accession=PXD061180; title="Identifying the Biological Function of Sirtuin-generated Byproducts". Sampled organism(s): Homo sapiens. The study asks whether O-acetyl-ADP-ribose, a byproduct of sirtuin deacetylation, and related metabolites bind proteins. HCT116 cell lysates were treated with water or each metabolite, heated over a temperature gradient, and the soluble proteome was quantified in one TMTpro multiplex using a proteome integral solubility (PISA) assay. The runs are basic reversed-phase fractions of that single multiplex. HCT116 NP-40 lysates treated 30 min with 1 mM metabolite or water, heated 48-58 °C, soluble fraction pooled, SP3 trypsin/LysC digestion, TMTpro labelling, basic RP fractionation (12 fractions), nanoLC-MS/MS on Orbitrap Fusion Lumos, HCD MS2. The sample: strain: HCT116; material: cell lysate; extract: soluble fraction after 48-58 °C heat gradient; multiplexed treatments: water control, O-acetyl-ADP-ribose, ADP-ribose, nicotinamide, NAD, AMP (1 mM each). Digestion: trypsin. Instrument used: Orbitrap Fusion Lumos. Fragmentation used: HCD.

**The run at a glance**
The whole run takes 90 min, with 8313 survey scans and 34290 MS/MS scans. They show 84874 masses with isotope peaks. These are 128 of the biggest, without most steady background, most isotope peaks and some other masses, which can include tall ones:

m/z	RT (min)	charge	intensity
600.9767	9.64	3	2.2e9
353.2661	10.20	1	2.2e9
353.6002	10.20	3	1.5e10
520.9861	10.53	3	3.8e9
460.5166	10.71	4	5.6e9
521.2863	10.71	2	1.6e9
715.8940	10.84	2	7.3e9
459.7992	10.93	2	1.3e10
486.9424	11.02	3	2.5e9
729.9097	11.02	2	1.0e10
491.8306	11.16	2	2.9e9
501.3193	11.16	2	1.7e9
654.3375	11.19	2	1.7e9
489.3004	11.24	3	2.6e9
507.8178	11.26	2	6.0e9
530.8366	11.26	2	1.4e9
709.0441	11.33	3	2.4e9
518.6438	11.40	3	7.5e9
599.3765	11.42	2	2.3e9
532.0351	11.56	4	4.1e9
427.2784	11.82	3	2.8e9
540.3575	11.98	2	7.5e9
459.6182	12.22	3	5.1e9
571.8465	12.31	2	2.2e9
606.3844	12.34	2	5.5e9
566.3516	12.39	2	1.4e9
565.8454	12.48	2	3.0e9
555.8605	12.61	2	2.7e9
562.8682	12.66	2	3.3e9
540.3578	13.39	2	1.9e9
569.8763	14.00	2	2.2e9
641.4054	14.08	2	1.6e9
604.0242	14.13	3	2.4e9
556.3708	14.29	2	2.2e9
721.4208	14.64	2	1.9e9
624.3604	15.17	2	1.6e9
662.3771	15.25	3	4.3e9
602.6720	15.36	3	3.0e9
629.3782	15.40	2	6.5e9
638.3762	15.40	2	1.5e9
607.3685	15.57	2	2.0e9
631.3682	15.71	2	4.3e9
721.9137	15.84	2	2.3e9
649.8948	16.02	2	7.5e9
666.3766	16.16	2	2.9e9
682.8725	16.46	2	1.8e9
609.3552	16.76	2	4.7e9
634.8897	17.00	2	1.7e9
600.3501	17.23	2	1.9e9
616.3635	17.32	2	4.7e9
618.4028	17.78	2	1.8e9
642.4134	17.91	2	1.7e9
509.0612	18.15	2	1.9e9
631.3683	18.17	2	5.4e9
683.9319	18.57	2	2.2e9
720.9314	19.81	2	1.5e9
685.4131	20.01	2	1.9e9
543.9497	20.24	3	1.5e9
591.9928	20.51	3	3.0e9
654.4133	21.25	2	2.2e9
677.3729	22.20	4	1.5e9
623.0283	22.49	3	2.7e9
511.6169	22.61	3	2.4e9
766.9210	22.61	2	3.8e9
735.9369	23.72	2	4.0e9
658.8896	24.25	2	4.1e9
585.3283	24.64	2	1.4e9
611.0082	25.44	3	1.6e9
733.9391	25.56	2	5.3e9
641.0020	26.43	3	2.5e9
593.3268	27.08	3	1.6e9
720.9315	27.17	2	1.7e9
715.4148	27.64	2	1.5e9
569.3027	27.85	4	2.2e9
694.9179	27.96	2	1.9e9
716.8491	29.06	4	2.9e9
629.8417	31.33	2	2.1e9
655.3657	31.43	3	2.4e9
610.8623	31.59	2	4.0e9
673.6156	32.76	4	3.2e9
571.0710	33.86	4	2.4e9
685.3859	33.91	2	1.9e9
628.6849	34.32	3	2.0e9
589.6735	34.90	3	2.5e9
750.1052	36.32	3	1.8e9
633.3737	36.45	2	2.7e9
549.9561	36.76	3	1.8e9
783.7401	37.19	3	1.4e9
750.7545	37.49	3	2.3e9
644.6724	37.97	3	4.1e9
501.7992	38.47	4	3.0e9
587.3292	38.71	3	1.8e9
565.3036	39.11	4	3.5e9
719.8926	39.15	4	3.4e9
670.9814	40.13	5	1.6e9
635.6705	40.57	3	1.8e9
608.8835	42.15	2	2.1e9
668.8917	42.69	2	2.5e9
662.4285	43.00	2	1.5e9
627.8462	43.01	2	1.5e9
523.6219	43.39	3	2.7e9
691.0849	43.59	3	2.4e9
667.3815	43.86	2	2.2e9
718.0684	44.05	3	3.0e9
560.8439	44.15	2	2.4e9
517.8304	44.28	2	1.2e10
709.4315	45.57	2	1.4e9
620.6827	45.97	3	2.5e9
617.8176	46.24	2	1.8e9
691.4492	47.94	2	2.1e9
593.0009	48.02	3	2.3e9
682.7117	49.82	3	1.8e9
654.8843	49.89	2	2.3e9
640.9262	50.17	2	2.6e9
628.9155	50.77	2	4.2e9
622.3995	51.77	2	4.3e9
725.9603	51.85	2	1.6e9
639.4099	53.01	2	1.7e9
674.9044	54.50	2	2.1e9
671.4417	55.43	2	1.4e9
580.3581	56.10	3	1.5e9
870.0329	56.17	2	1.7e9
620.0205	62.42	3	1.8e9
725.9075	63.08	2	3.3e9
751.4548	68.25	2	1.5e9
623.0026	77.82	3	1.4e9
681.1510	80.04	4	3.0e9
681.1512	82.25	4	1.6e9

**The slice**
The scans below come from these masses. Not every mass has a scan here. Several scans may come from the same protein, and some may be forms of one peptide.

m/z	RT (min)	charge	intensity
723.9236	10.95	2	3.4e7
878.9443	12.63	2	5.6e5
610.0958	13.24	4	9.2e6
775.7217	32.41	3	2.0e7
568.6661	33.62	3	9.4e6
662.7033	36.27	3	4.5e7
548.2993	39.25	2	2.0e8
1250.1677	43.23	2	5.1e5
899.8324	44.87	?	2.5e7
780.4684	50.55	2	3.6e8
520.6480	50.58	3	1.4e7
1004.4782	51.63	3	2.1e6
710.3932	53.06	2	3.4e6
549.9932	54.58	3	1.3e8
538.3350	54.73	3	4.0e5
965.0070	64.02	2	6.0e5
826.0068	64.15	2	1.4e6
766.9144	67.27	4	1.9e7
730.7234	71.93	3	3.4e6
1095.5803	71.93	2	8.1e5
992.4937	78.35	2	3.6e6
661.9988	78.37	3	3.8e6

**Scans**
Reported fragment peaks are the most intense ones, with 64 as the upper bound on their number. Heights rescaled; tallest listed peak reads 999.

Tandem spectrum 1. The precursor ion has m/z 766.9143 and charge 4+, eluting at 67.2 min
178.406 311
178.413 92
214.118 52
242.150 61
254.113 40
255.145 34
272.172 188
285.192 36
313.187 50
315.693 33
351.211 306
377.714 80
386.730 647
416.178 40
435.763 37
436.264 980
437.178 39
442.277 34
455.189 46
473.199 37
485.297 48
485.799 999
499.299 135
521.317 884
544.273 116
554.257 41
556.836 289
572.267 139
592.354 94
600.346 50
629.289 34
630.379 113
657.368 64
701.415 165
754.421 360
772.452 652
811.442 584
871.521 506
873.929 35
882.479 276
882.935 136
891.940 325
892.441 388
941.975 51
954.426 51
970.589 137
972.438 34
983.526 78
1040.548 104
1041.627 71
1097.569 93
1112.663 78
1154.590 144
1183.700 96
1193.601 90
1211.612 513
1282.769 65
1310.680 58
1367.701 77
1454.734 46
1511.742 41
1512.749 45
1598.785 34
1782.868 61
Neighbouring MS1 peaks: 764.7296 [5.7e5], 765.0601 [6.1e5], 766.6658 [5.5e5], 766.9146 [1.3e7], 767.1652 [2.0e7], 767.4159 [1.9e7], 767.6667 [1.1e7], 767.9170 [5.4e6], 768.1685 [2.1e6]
Candidates, best first:
* (tmtpro)-PVEAAVVAAAVPSSGSGVGGGGTAGPGTGGLPR: 99%
Fragment assignments: y2 = 272.17, y4 = 442.28, y5 = 499.30, y6 = 600.35, y7 = 657.37, y8 = 754.42, y8²⁺ = 377.71, y9 = 811.44, y10 = 882.48, y11 = 983.53, y12 = 1040.55, y13 = 1097.57, y14 = 1154.59, y15 = 1211.61, y16 = 1310.68, y17 = 1367.70, y18 = 1454.73, y19 = 1511.74, y20 = 1598.79, y22 = 1782.87, y22²⁺ = 891.94, b3 = 630.38, b4 = 701.42, b5 = 772.45, b6 = 871.52, b7 = 970.59, b8 = 1041.63, b9 = 1112.66, b10 = 1183.70, b11 = 1282.77, y2-NH3 = 255.15, y15-H2O = 1193.60, y22-H2O²⁺ = 882.94, int. AAA = 214.12, int. AAV = 242.15, int. VAAA = 313.19, int. PSSGS = 416.18, int. PSSGSG = 473.20, y22²⁺ 13C = 892.44, y19 13C = 1512.75

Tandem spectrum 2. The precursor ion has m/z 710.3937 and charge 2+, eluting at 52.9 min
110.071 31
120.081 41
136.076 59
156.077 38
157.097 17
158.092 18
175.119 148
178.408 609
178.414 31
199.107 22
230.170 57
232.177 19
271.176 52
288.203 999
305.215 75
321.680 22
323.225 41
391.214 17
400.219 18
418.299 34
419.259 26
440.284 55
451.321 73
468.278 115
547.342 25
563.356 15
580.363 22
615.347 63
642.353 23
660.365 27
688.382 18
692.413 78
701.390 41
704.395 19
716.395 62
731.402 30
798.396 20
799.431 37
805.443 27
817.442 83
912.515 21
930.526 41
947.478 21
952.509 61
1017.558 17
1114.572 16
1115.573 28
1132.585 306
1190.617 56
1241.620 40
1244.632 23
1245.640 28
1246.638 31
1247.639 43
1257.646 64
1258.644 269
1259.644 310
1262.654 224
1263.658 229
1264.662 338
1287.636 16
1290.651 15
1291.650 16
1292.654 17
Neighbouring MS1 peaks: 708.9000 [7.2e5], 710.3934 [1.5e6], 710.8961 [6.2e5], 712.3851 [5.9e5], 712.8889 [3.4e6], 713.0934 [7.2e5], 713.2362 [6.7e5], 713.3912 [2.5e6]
Candidates, best first:
* (tmtpro)-YFTTLSDLR: 99%
Fragment assignments: y1 = 175.12, y2 = 288.20, y6 = 704.40, y7 = 805.44, y8 = 952.51, b1 = 468.28, b2 = 615.35, b3 = 716.40, b4 = 817.44, b5 = 930.53, b6 = 1017.56, b7 = 1132.59, y1-NH3 = 158.09, y2-NH3 = 271.18, b4-H2O = 799.43, b5-H2O = 912.52, b7-H2O = 1114.57, a1 = 440.28, precursor-H2O²⁺ = 701.39, imm(F) = 120.08, imm(Y) = 136.08, tag ion = 305.22

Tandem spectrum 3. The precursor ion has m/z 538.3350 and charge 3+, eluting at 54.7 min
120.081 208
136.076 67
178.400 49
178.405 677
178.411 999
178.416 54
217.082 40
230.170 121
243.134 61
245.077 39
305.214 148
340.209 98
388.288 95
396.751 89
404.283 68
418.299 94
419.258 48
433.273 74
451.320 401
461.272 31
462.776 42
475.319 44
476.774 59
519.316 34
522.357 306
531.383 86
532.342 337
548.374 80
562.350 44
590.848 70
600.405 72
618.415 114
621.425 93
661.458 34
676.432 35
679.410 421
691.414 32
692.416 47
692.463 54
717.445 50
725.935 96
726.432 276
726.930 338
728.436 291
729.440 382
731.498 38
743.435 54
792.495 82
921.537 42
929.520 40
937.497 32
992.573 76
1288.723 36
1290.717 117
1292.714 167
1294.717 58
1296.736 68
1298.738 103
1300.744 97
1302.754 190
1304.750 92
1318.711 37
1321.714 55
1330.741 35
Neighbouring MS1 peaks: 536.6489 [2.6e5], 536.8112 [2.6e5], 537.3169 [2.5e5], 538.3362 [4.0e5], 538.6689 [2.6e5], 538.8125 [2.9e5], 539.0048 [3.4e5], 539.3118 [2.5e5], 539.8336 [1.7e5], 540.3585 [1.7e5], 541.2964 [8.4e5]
Candidates, best first:
* (tmtpro)-QVFIEAVAK(tmtpro): 99%
Fragment assignments: y1 = 451.32, y2 = 522.36, y3 = 621.43, y4 = 692.46, b1 = 433.27, b2 = 532.34, b3 = 679.41, b4 = 792.50, b5 = 921.54, b6 = 992.57, imm(F) = 120.08, tag ion = 305.21

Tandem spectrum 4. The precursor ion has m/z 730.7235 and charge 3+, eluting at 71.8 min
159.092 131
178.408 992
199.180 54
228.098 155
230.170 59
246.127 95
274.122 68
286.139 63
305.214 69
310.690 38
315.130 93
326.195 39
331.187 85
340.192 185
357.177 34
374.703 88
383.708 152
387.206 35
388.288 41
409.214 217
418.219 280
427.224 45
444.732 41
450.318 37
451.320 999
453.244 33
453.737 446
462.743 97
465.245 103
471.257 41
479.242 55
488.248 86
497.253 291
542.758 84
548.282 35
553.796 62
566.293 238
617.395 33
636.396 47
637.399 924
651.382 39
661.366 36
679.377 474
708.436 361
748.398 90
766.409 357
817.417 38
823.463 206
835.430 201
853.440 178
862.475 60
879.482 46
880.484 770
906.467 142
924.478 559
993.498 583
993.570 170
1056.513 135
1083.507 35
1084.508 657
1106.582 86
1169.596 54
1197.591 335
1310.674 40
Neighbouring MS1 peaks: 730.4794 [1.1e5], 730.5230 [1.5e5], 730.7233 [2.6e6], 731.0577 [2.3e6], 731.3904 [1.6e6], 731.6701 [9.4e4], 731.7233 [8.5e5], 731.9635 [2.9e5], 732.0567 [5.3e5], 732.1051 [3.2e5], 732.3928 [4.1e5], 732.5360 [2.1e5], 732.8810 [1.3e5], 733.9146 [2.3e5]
Candidates, best first:
* (tmtpro)-C(cam)TLSSAC(cam)LIGDAWK(tmtpro): 99%
Fragment assignments: y1 = 451.32, y2 = 637.40, y3 = 708.44, y4 = 823.46, y5 = 880.48, y6 = 993.57, b1 = 465.25, b2 = 566.29, b3 = 679.38, b4 = 766.41, b5 = 853.44, b6 = 924.48, b7 = 1084.51, b8 = 1197.59, b9 = 1310.67, y2-NH3²⁺ = 310.69, y5-H2O = 862.48, b2-H2O = 548.28, b3-H2O = 661.37, b4-H2O = 748.40, b5-H2O = 835.43, b6-H2O = 906.47, a3 = 651.38, a7 = 1056.51, a8 = 1169.60, int. C(cam)L-CO = 246.13, int. C(cam)L = 274.12, int. IGD = 286.14, int. IGDA = 357.18, int. C(cam)LI = 387.21, imm(W) = 159.09, tag ion = 305.21

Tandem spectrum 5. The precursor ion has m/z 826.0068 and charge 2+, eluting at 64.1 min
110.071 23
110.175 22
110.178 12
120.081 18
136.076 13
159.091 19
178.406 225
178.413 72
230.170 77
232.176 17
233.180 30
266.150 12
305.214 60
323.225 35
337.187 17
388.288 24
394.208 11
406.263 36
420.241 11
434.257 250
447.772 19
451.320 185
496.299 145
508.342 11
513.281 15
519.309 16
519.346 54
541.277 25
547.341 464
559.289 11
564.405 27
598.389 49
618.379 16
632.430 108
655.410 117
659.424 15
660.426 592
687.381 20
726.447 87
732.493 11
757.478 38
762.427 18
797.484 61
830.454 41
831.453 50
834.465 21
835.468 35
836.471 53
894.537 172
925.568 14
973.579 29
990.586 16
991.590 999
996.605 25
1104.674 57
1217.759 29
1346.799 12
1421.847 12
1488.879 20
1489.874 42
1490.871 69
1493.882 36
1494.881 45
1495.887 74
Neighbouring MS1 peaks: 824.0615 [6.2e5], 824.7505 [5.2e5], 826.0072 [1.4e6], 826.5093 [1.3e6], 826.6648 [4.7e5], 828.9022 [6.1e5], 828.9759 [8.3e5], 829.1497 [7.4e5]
Candidates, best first:
* (tmtpro)-ELLPPAAGFK(tmtpro): 99%
Fragment assignments: y1 = 451.32, y2 = 598.39, y3 = 655.41, y4 = 726.45, y5 = 797.48, y6 = 894.54, y6²⁺ = 447.77, y7 = 991.59, y7²⁺ = 496.30, y8 = 1104.67, y9 = 1217.76, b1 = 434.26, b2 = 547.34, b3 = 660.43, b4 = 757.48, b6 = 925.57, b7 = 996.61, a1 = 406.26, a2 = 519.35, a3 = 632.43, int. PPA = 266.15, int. PPAA = 337.19, int. PPAAG = 394.21, int. PPAAGF = 541.28, imm(F) = 120.08, tag ion = 305.21

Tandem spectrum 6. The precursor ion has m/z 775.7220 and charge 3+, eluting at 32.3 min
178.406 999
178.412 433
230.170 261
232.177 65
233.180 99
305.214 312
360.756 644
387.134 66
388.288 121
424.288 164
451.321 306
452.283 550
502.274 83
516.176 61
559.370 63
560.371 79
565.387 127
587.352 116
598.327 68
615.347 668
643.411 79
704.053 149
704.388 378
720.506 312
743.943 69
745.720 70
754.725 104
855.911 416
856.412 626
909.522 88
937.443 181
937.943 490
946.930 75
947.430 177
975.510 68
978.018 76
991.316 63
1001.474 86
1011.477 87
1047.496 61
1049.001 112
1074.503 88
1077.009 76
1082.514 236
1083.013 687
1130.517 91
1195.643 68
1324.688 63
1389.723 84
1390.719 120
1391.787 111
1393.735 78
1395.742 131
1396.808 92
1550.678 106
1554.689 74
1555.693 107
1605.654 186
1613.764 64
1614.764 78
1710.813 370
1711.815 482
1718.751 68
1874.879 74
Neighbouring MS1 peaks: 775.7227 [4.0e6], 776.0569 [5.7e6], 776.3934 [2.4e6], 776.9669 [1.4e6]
Candidates, best first:
* (tmtpro)-FYPC(cam)EEC(cam)AEDLRK(tmtpro): 99%
Fragment assignments: y1 = 451.32, y3 = 720.51, y3²⁺ = 360.76, y7 = 1195.64, y7²⁺ = 598.33, y8 = 1324.69, y10 = 1613.76, y11 = 1710.81, y11²⁺ = 855.91, y12²⁺ = 937.44, b1 = 452.28, b2 = 615.35, b5 = 1001.47, b6 = 1130.52, b10 = 1605.65, b11 = 1718.75, a1 = 424.29, a2 = 587.35, int. PC(cam)E = 387.13, int. PC(cam)EE = 516.18, tag ion = 305.21, y11²⁺ 13C = 856.41, y10 13C = 1614.76, y11 13C = 1711.82

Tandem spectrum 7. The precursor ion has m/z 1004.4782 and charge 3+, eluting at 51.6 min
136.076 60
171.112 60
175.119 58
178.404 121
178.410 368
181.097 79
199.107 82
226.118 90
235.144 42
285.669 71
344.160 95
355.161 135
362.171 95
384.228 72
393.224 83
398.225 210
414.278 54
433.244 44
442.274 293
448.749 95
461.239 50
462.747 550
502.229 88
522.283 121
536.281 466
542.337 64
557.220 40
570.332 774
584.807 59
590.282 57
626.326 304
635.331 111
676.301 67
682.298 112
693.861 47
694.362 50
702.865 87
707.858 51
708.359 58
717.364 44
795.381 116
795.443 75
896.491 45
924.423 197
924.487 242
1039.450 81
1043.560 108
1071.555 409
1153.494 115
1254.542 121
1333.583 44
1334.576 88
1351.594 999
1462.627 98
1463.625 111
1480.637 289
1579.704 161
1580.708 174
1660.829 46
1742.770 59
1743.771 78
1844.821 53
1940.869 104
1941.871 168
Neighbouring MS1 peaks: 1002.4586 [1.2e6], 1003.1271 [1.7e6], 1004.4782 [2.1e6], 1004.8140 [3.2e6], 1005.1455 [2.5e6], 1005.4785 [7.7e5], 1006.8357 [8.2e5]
Candidates, best first:
* (tmtpro)-HQPQEFPTYVEPTNDEIC(cam)EAFR: 99%
Fragment assignments: y1 = 175.12, y3 = 393.22, y5 = 682.30, y6 = 795.38, y7 = 924.42, y8 = 1039.45, y9 = 1153.49, y10 = 1254.54, y11 = 1351.59, y11²⁺ = 676.30, y12 = 1480.64, y13 = 1579.70, y14 = 1742.77, y16 = 1940.87, b1 = 442.27, b2 = 570.33, b2²⁺ = 285.67, b4 = 795.44, b4²⁺ = 398.23, b5 = 924.49, b5²⁺ = 462.75, b6 = 1071.56, b6²⁺ = 536.28, b7²⁺ = 584.81, b8²⁺ = 635.33, b11 = 1660.83, y11-H2O = 1333.58, y11-NH3 = 1334.58, y12-H2O = 1462.63, b8-H2O²⁺ = 626.33, b9-H2O²⁺ = 707.86, a1 = 414.28, a2 = 542.34, a5 = 896.49, a6 = 1043.56, int. PT-CO = 171.11, int. PT-H2O = 181.10, int. PT = 199.11, int. QP = 226.12, int. PTY-H2O = 344.16, int. PQE = 355.16, int. PTY = 362.17, int. PTYV = 461.24, int. PQEF = 502.23, int. PTNDE = 557.22, int. PTYVE = 590.28, imm(Y) = 136.08, b9-H2O²⁺ 13C = 708.36, y12-H2O 13C = 1463.63, y13 13C = 1580.71, y14 13C = 1743.77, y16 13C = 1941.87

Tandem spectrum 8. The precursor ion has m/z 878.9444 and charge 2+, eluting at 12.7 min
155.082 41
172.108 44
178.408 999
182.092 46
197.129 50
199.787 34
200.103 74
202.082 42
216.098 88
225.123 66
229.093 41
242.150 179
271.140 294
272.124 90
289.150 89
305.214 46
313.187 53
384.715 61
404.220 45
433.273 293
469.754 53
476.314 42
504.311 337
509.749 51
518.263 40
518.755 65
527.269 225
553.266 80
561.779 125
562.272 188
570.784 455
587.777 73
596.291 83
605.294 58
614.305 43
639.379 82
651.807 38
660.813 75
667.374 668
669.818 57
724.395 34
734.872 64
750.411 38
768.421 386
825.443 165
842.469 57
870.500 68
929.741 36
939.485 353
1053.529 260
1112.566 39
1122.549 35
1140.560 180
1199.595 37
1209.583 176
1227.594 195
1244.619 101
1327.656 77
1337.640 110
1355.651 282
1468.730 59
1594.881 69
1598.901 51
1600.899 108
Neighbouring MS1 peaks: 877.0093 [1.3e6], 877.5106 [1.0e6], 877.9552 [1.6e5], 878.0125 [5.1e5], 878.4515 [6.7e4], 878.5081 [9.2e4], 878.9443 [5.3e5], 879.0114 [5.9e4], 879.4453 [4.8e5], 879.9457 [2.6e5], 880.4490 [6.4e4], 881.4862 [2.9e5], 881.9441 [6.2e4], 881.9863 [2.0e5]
Candidates, best first:
* (tmtpro)-QAYTGNNSSQIQAA: 99%
Fragment assignments: y3 = 289.15, b1 = 433.27, b2 = 504.31, b3 = 667.37, b4 = 768.42, b5 = 825.44, b6 = 939.49, b7 = 1053.53, b8 = 1140.56, b9 = 1227.59, b10 = 1355.65, b11 = 1468.73, y3-H2O = 271.14, y3-NH3 = 272.12, b4-H2O = 750.41, b8-H2O = 1122.55, b9-H2O = 1209.58, b10-H2O = 1337.64, a2 = 476.31, a3 = 639.38, a8 = 1112.57, a9 = 1199.60, a10 = 1327.66, int. QA-CO = 172.11, int. QA = 200.10, int. NS = 202.08, int. SQ = 216.10, int. NN = 229.09, int. QI = 242.15, int. IQA = 313.19, tag ion = 305.21

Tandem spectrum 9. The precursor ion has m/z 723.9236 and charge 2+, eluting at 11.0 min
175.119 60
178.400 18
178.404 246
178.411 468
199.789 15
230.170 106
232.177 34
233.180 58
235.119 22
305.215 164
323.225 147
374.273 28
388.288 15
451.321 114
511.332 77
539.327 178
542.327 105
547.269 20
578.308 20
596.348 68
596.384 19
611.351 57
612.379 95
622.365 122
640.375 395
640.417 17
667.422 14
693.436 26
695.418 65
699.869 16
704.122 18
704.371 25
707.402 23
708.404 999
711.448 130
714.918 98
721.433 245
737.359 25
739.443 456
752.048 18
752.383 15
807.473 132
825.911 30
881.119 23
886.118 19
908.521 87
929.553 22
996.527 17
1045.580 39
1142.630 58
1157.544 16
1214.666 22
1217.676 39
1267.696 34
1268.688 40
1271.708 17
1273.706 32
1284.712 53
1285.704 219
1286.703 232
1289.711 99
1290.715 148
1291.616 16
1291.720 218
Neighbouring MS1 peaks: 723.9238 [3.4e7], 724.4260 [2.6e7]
Candidates, best first:
* (tmtpro)-PHTVPC(cam)K(tmtpro): 99%
Fragment assignments: y1 = 451.32, y2 = 611.35, y3 = 708.40, y4 = 807.47, y5 = 908.52, y6 = 1045.58, b2 = 539.33, b3 = 640.38, b4 = 739.44, b6 = 996.53, b3-H2O = 622.37, b4-H2O = 721.43, a1 = 374.27, a2 = 511.33, a3 = 612.38, a4 = 711.45, precursor-H2O²⁺ = 714.92, tag ion = 305.22

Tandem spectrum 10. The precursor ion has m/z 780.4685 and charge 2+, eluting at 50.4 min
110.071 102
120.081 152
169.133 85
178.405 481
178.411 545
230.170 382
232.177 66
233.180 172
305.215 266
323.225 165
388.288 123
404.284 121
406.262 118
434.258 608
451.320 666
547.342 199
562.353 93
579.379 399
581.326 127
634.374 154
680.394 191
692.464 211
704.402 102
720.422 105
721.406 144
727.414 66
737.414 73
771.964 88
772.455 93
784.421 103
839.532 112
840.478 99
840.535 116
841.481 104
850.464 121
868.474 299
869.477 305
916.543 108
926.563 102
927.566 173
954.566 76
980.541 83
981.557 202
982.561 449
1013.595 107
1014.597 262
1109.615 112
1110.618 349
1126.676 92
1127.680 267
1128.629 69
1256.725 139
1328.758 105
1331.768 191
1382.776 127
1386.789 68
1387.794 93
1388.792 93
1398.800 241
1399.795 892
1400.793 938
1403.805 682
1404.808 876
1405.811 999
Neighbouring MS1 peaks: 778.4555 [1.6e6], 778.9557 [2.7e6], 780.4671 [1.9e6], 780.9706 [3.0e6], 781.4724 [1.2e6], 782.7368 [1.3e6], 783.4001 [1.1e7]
Candidates, best first:
* (tmtpro)-ELSSFIQK(tmtpro): 99%
Fragment assignments: y1 = 451.32, y2 = 579.38, y3 = 692.46, y4 = 839.53, y5 = 926.56, y6 = 1013.60, y7 = 1126.68, b1 = 434.26, b2 = 547.34, b3 = 634.37, b4 = 721.41, b5 = 868.47, b6 = 981.56, b7 = 1109.62, y2-NH3 = 562.35, b5-H2O = 850.46, a1 = 406.26, a5 = 840.48, imm(F) = 120.08, tag ion = 305.22, y4 13C = 840.54, a5 13C = 841.48, b5 13C = 869.48

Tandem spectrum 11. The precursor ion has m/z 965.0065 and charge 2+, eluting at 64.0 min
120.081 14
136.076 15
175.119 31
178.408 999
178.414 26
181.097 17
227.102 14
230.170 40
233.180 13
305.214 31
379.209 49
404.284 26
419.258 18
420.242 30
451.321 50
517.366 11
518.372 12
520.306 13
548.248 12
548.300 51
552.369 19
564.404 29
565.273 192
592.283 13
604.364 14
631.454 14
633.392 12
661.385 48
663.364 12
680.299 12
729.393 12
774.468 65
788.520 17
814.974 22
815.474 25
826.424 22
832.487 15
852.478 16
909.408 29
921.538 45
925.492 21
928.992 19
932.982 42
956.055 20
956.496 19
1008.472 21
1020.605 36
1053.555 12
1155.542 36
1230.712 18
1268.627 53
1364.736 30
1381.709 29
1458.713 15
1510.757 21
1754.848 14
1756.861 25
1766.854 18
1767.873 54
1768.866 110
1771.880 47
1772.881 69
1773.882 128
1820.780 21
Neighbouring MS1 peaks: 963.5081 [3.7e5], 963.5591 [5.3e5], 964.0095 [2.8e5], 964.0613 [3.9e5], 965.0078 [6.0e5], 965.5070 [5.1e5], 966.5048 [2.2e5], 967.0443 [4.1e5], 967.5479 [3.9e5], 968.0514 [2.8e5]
Candidates, best first:
* (tmtpro)-NEILFVTQDGEGFR: 99%
Fragment assignments: y1 = 175.12, y3 = 379.21, y5 = 565.27, y6 = 680.30, y8 = 909.41, y9 = 1008.47, y10 = 1155.54, y11 = 1268.63, y12 = 1381.71, y13 = 1510.76, b1 = 419.26, b2 = 548.30, b3 = 661.39, b4 = 774.47, b5 = 921.54, b6 = 1020.61, b9 = 1364.74, y5-NH3 = 548.25, a2 = 520.31, a3 = 633.39, precursor-NH3²⁺ = 956.50, imm(F) = 120.08, tag ion = 305.21

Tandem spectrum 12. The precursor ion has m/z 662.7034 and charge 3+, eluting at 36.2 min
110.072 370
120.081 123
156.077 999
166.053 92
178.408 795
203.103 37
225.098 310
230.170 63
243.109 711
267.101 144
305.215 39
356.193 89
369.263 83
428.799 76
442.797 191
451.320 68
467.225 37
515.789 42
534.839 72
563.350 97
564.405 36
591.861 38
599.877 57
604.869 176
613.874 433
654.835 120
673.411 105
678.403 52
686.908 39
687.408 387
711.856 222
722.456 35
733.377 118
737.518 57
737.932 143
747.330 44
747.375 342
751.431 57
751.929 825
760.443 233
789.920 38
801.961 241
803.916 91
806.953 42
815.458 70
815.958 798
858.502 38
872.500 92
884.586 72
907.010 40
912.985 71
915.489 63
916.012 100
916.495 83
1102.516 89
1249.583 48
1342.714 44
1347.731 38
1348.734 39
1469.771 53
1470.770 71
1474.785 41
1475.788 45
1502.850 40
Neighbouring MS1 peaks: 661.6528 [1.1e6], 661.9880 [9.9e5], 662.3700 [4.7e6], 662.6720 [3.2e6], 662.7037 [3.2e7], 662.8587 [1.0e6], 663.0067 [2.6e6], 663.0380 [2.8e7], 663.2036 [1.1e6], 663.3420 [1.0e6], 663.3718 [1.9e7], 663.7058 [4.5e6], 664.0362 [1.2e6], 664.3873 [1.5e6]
Candidates, best first:
* (tmtpro)-K(tmtpro)FPSGTFEQISH: 99%
Fragment assignments: y1 = 156.08, y2 = 243.11, y3 = 356.19, y10 = 1102.52, y11 = 1249.58, b1 = 737.52, b1²⁺ = 369.26, b2 = 884.59, b2²⁺ = 442.80, b4²⁺ = 534.84, b5²⁺ = 563.35, b6²⁺ = 613.87, b7²⁺ = 687.41, b8 = 1502.85, b8²⁺ = 751.93, b9²⁺ = 815.96, b10²⁺ = 872.50, b11²⁺ = 916.01, y2-H2O = 225.10, y4-NH3 = 467.23, b6-H2O²⁺ = 604.87, b7-H2O²⁺ = 678.40, b9-H2O²⁺ = 806.95, b11-H2O²⁺ = 907.01, imm(H) = 110.07, imm(F) = 120.08, tag ion = 305.22

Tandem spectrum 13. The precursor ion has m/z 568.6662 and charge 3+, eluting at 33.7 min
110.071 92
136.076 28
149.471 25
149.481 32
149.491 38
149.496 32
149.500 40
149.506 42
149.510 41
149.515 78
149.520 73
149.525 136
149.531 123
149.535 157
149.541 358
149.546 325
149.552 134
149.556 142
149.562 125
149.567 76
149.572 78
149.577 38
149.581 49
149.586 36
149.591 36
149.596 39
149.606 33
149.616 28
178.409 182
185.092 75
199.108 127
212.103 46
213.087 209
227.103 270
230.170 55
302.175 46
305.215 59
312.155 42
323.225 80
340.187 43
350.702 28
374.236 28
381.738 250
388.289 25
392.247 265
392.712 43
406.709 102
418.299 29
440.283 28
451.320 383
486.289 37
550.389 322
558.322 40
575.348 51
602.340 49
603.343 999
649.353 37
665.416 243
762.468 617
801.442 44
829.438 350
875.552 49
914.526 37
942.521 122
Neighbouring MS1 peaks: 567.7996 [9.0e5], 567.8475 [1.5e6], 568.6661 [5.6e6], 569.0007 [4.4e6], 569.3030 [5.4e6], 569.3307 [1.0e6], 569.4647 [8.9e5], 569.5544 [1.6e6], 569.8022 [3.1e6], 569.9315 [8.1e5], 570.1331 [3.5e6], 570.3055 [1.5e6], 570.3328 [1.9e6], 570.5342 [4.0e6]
Candidates, best first:
* (tmtpro)-SPNPELPDVK(tmtpro): 99%
Fragment assignments: y1 = 451.32, y2 = 550.39, y3 = 665.42, y4 = 762.47, y4²⁺ = 381.74, y5 = 875.55, b1 = 392.25, b3 = 603.34, b5 = 829.44, b6 = 942.52, a3 = 575.35, a5 = 801.44, a6 = 914.53, int. PD-CO = 185.09, int. PE-CO = 199.11, int. PN = 212.10, int. PD = 213.09, int. PE = 227.10, int. PDV = 312.16, int. PEL = 340.19, tag ion = 305.22

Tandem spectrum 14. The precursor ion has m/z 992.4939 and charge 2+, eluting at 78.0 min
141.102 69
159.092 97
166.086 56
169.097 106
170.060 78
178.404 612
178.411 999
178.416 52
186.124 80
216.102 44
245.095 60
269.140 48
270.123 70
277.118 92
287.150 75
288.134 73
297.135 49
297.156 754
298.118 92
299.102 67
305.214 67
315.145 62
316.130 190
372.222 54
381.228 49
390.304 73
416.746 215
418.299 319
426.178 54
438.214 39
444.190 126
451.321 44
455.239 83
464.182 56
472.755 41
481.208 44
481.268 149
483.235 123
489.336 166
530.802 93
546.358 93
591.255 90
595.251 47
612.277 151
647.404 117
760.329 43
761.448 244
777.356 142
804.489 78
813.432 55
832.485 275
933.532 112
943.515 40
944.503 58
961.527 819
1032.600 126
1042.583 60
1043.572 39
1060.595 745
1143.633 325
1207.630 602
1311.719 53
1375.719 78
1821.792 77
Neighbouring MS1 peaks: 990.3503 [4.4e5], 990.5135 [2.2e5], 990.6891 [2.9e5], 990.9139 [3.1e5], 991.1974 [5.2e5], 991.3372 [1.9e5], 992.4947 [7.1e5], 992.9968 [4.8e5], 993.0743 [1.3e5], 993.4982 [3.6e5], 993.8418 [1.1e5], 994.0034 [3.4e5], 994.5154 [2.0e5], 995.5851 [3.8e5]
Candidates, best first:
* (tmtpro)-IAGTNAEVM(ox)PAQWEF: 99%
Fragment assignments: y1 = 166.09, y3 = 481.21, y6 = 777.36, b1 = 418.30, b2 = 489.34, b3 = 546.36, b4 = 647.40, b5 = 761.45, b6 = 832.49, b7 = 961.53, b8 = 1060.60, b9 = 1207.63, b11 = 1375.72, y2-H2O = 277.12, y4-H2O = 591.26, y6-NH3 = 760.33, b7-H2O = 943.52, b7-NH3 = 944.50, b8-H2O = 1042.58, b8-NH3 = 1043.57, b9-CH4SO = 1143.63, b11-CH4SO = 1311.72, a1 = 390.30, a6 = 804.49, a7 = 933.53, a8 = 1032.60, int. PA-CO = 141.10, int. PA = 169.10, int. M(ox)P = 245.10, int. QW-CO = 287.15, int. WE-CO = 288.13, int. PAQ = 297.16, int. WE-H2O = 298.12, int. QW = 315.15, int. WE = 316.13, int. QWE-H2O = 426.18, int. QWE = 444.19, int. PAQW = 483.24, int. PAQWE = 612.28, imm(W) = 159.09, tag ion = 305.21

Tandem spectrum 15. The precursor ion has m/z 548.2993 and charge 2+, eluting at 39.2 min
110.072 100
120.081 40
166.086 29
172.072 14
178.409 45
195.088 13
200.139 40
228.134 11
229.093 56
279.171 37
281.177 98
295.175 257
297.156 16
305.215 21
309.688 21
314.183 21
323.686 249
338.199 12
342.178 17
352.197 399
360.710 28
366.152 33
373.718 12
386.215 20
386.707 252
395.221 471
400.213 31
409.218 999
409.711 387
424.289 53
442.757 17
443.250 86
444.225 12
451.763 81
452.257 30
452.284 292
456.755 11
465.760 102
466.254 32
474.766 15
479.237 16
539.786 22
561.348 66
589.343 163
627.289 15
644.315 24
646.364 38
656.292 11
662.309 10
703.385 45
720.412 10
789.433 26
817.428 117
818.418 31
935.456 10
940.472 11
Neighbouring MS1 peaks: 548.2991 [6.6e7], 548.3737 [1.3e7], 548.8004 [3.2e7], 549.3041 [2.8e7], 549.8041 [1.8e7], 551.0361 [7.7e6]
Candidates, best first:
* (tmtpro)-FHGGNLF: 98%
Fragment assignments: y1 = 166.09, y2 = 279.17, y6 = 644.32, b1 = 452.28, b2 = 589.34, b3 = 646.36, b4 = 703.39, b4²⁺ = 352.20, b5 = 817.43, b5²⁺ = 409.22, b6²⁺ = 465.76, y6-NH3 = 627.29, b5-H2O²⁺ = 400.21, b6-H2O²⁺ = 456.76, a1 = 424.29, a2 = 561.35, a5 = 789.43, precursor-NH3²⁺ = 539.79, int. GN = 172.07, int. HG = 195.09, int. NL-CO = 200.14, int. NL = 228.13, int. GGN = 229.09, int. GGNL = 342.18, int. HGGN = 366.15, imm(H) = 110.07, imm(F) = 120.08, tag ion = 305.22

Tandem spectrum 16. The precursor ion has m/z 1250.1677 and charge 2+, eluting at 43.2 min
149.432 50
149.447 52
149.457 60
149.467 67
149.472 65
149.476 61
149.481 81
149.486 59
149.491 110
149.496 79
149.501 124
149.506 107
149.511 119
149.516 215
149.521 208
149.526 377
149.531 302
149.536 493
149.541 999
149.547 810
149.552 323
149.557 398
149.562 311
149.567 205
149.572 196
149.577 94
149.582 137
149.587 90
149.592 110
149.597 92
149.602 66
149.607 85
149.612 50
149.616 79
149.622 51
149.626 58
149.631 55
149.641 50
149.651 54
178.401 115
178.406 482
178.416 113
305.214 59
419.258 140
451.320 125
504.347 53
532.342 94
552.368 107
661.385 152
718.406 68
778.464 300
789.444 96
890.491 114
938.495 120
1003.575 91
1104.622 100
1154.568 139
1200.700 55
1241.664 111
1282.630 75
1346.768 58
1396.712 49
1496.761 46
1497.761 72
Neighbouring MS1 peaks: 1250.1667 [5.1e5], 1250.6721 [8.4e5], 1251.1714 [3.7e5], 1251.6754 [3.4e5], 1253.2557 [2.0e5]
Candidates, best first:
* (tmtpro)-NIEGATLTLQSEC(cam)PETK(tmtpro): 99%
Fragment assignments: y1 = 451.32, y2 = 552.37, y4 = 778.46, y5 = 938.50, y7 = 1154.57, y8 = 1282.63, y10 = 1496.76, b1 = 419.26, b2 = 532.34, b3 = 661.39, b4 = 718.41, b5 = 789.44, b6 = 890.49, b7 = 1003.58, b8 = 1104.62, a2 = 504.35, precursor-NH3²⁺ = 1241.66, tag ion = 305.21, y10 13C = 1497.76

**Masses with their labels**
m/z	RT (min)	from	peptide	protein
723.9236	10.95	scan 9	(tmtpro)-PHTVPC(cam)K(tmtpro)	RPS2
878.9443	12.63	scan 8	(tmtpro)-QAYTGNNSSQIQAA	TOMM70
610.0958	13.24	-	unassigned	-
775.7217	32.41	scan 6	(tmtpro)-FYPC(cam)EEC(cam)AEDLRK(tmtpro)	GFER
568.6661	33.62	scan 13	(tmtpro)-SPNPELPDVK(tmtpro)	GC of Bos taurus, a contaminant
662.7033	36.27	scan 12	(tmtpro)-K(tmtpro)FPSGTFEQISH	GC of Bos taurus, a contaminant
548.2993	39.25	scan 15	(tmtpro)-FHGGNLF	GFER
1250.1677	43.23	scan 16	(tmtpro)-NIEGATLTLQSEC(cam)PETK(tmtpro)	MTF1
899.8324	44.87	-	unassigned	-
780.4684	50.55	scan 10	(tmtpro)-ELSSFIQK(tmtpro)	GC of Bos taurus, a contaminant
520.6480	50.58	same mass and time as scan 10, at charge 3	(tmtpro)-ELSSFIQK(tmtpro)	GC of Bos taurus, a contaminant
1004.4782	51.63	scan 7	(tmtpro)-HQPQEFPTYVEPTNDEIC(cam)EAFR	GC of Bos taurus, a contaminant
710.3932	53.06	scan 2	(tmtpro)-YFTTLSDLR	MTF1
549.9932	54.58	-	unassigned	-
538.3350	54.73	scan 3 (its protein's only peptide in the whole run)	(tmtpro)-QVFIEAVAK(tmtpro)	TOP3A (rests on one peptide)
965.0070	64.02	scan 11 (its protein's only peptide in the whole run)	(tmtpro)-NEILFVTQDGEGFR	IBTK (rests on one peptide)
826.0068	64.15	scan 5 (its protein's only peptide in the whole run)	(tmtpro)-ELLPPAAGFK(tmtpro)	XXYLT1 (rests on one peptide)
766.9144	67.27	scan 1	(tmtpro)-PVEAAVVAAAVPSSGSGVGGGGTAGPGTGGLPR	TOMM70
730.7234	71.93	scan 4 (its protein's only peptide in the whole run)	(tmtpro)-C(cam)TLSSAC(cam)LIGDAWK(tmtpro)	WDR6 (rests on one peptide)
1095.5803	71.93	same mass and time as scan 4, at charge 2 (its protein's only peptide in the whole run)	(tmtpro)-C(cam)TLSSAC(cam)LIGDAWK(tmtpro)	WDR6 (rests on one peptide)
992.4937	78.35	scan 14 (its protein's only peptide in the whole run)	(tmtpro)-IAGTNAEVM(ox)PAQWEF	GLUL (rests on one peptide)
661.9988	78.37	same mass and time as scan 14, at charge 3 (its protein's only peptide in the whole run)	(tmtpro)-IAGTNAEVM(ox)PAQWEF	GLUL (rests on one peptide)

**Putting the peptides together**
- Scans 1 and 8: 2 peptides of Mitochondrial import receptor subunit TOM70 (TOMM70, O94826). These scans cover residues 6-38 and 448-461 of its 608 residues.
- Scans 2 and 16: 2 peptides of Metal regulatory transcription factor 1 (MTF1, Q14872). These scans cover residues 117-133 and 239-247 of its 753 residues.
- Scans 6 and 15: 2 peptides of FAD-linked sulfhydryl oxidase ALR (GFER, P55789). These scans cover residues 10-16 and 139-151 of its 205 residues.
- Scans 7, 10, 12 and 13: 4 peptides of Vitamin D-binding protein (GC, Q3MHN5, Bos taurus), a common contaminant. These scans cover residues 51-62, 128-149, 317-326 and 394-401 of its 474 residues.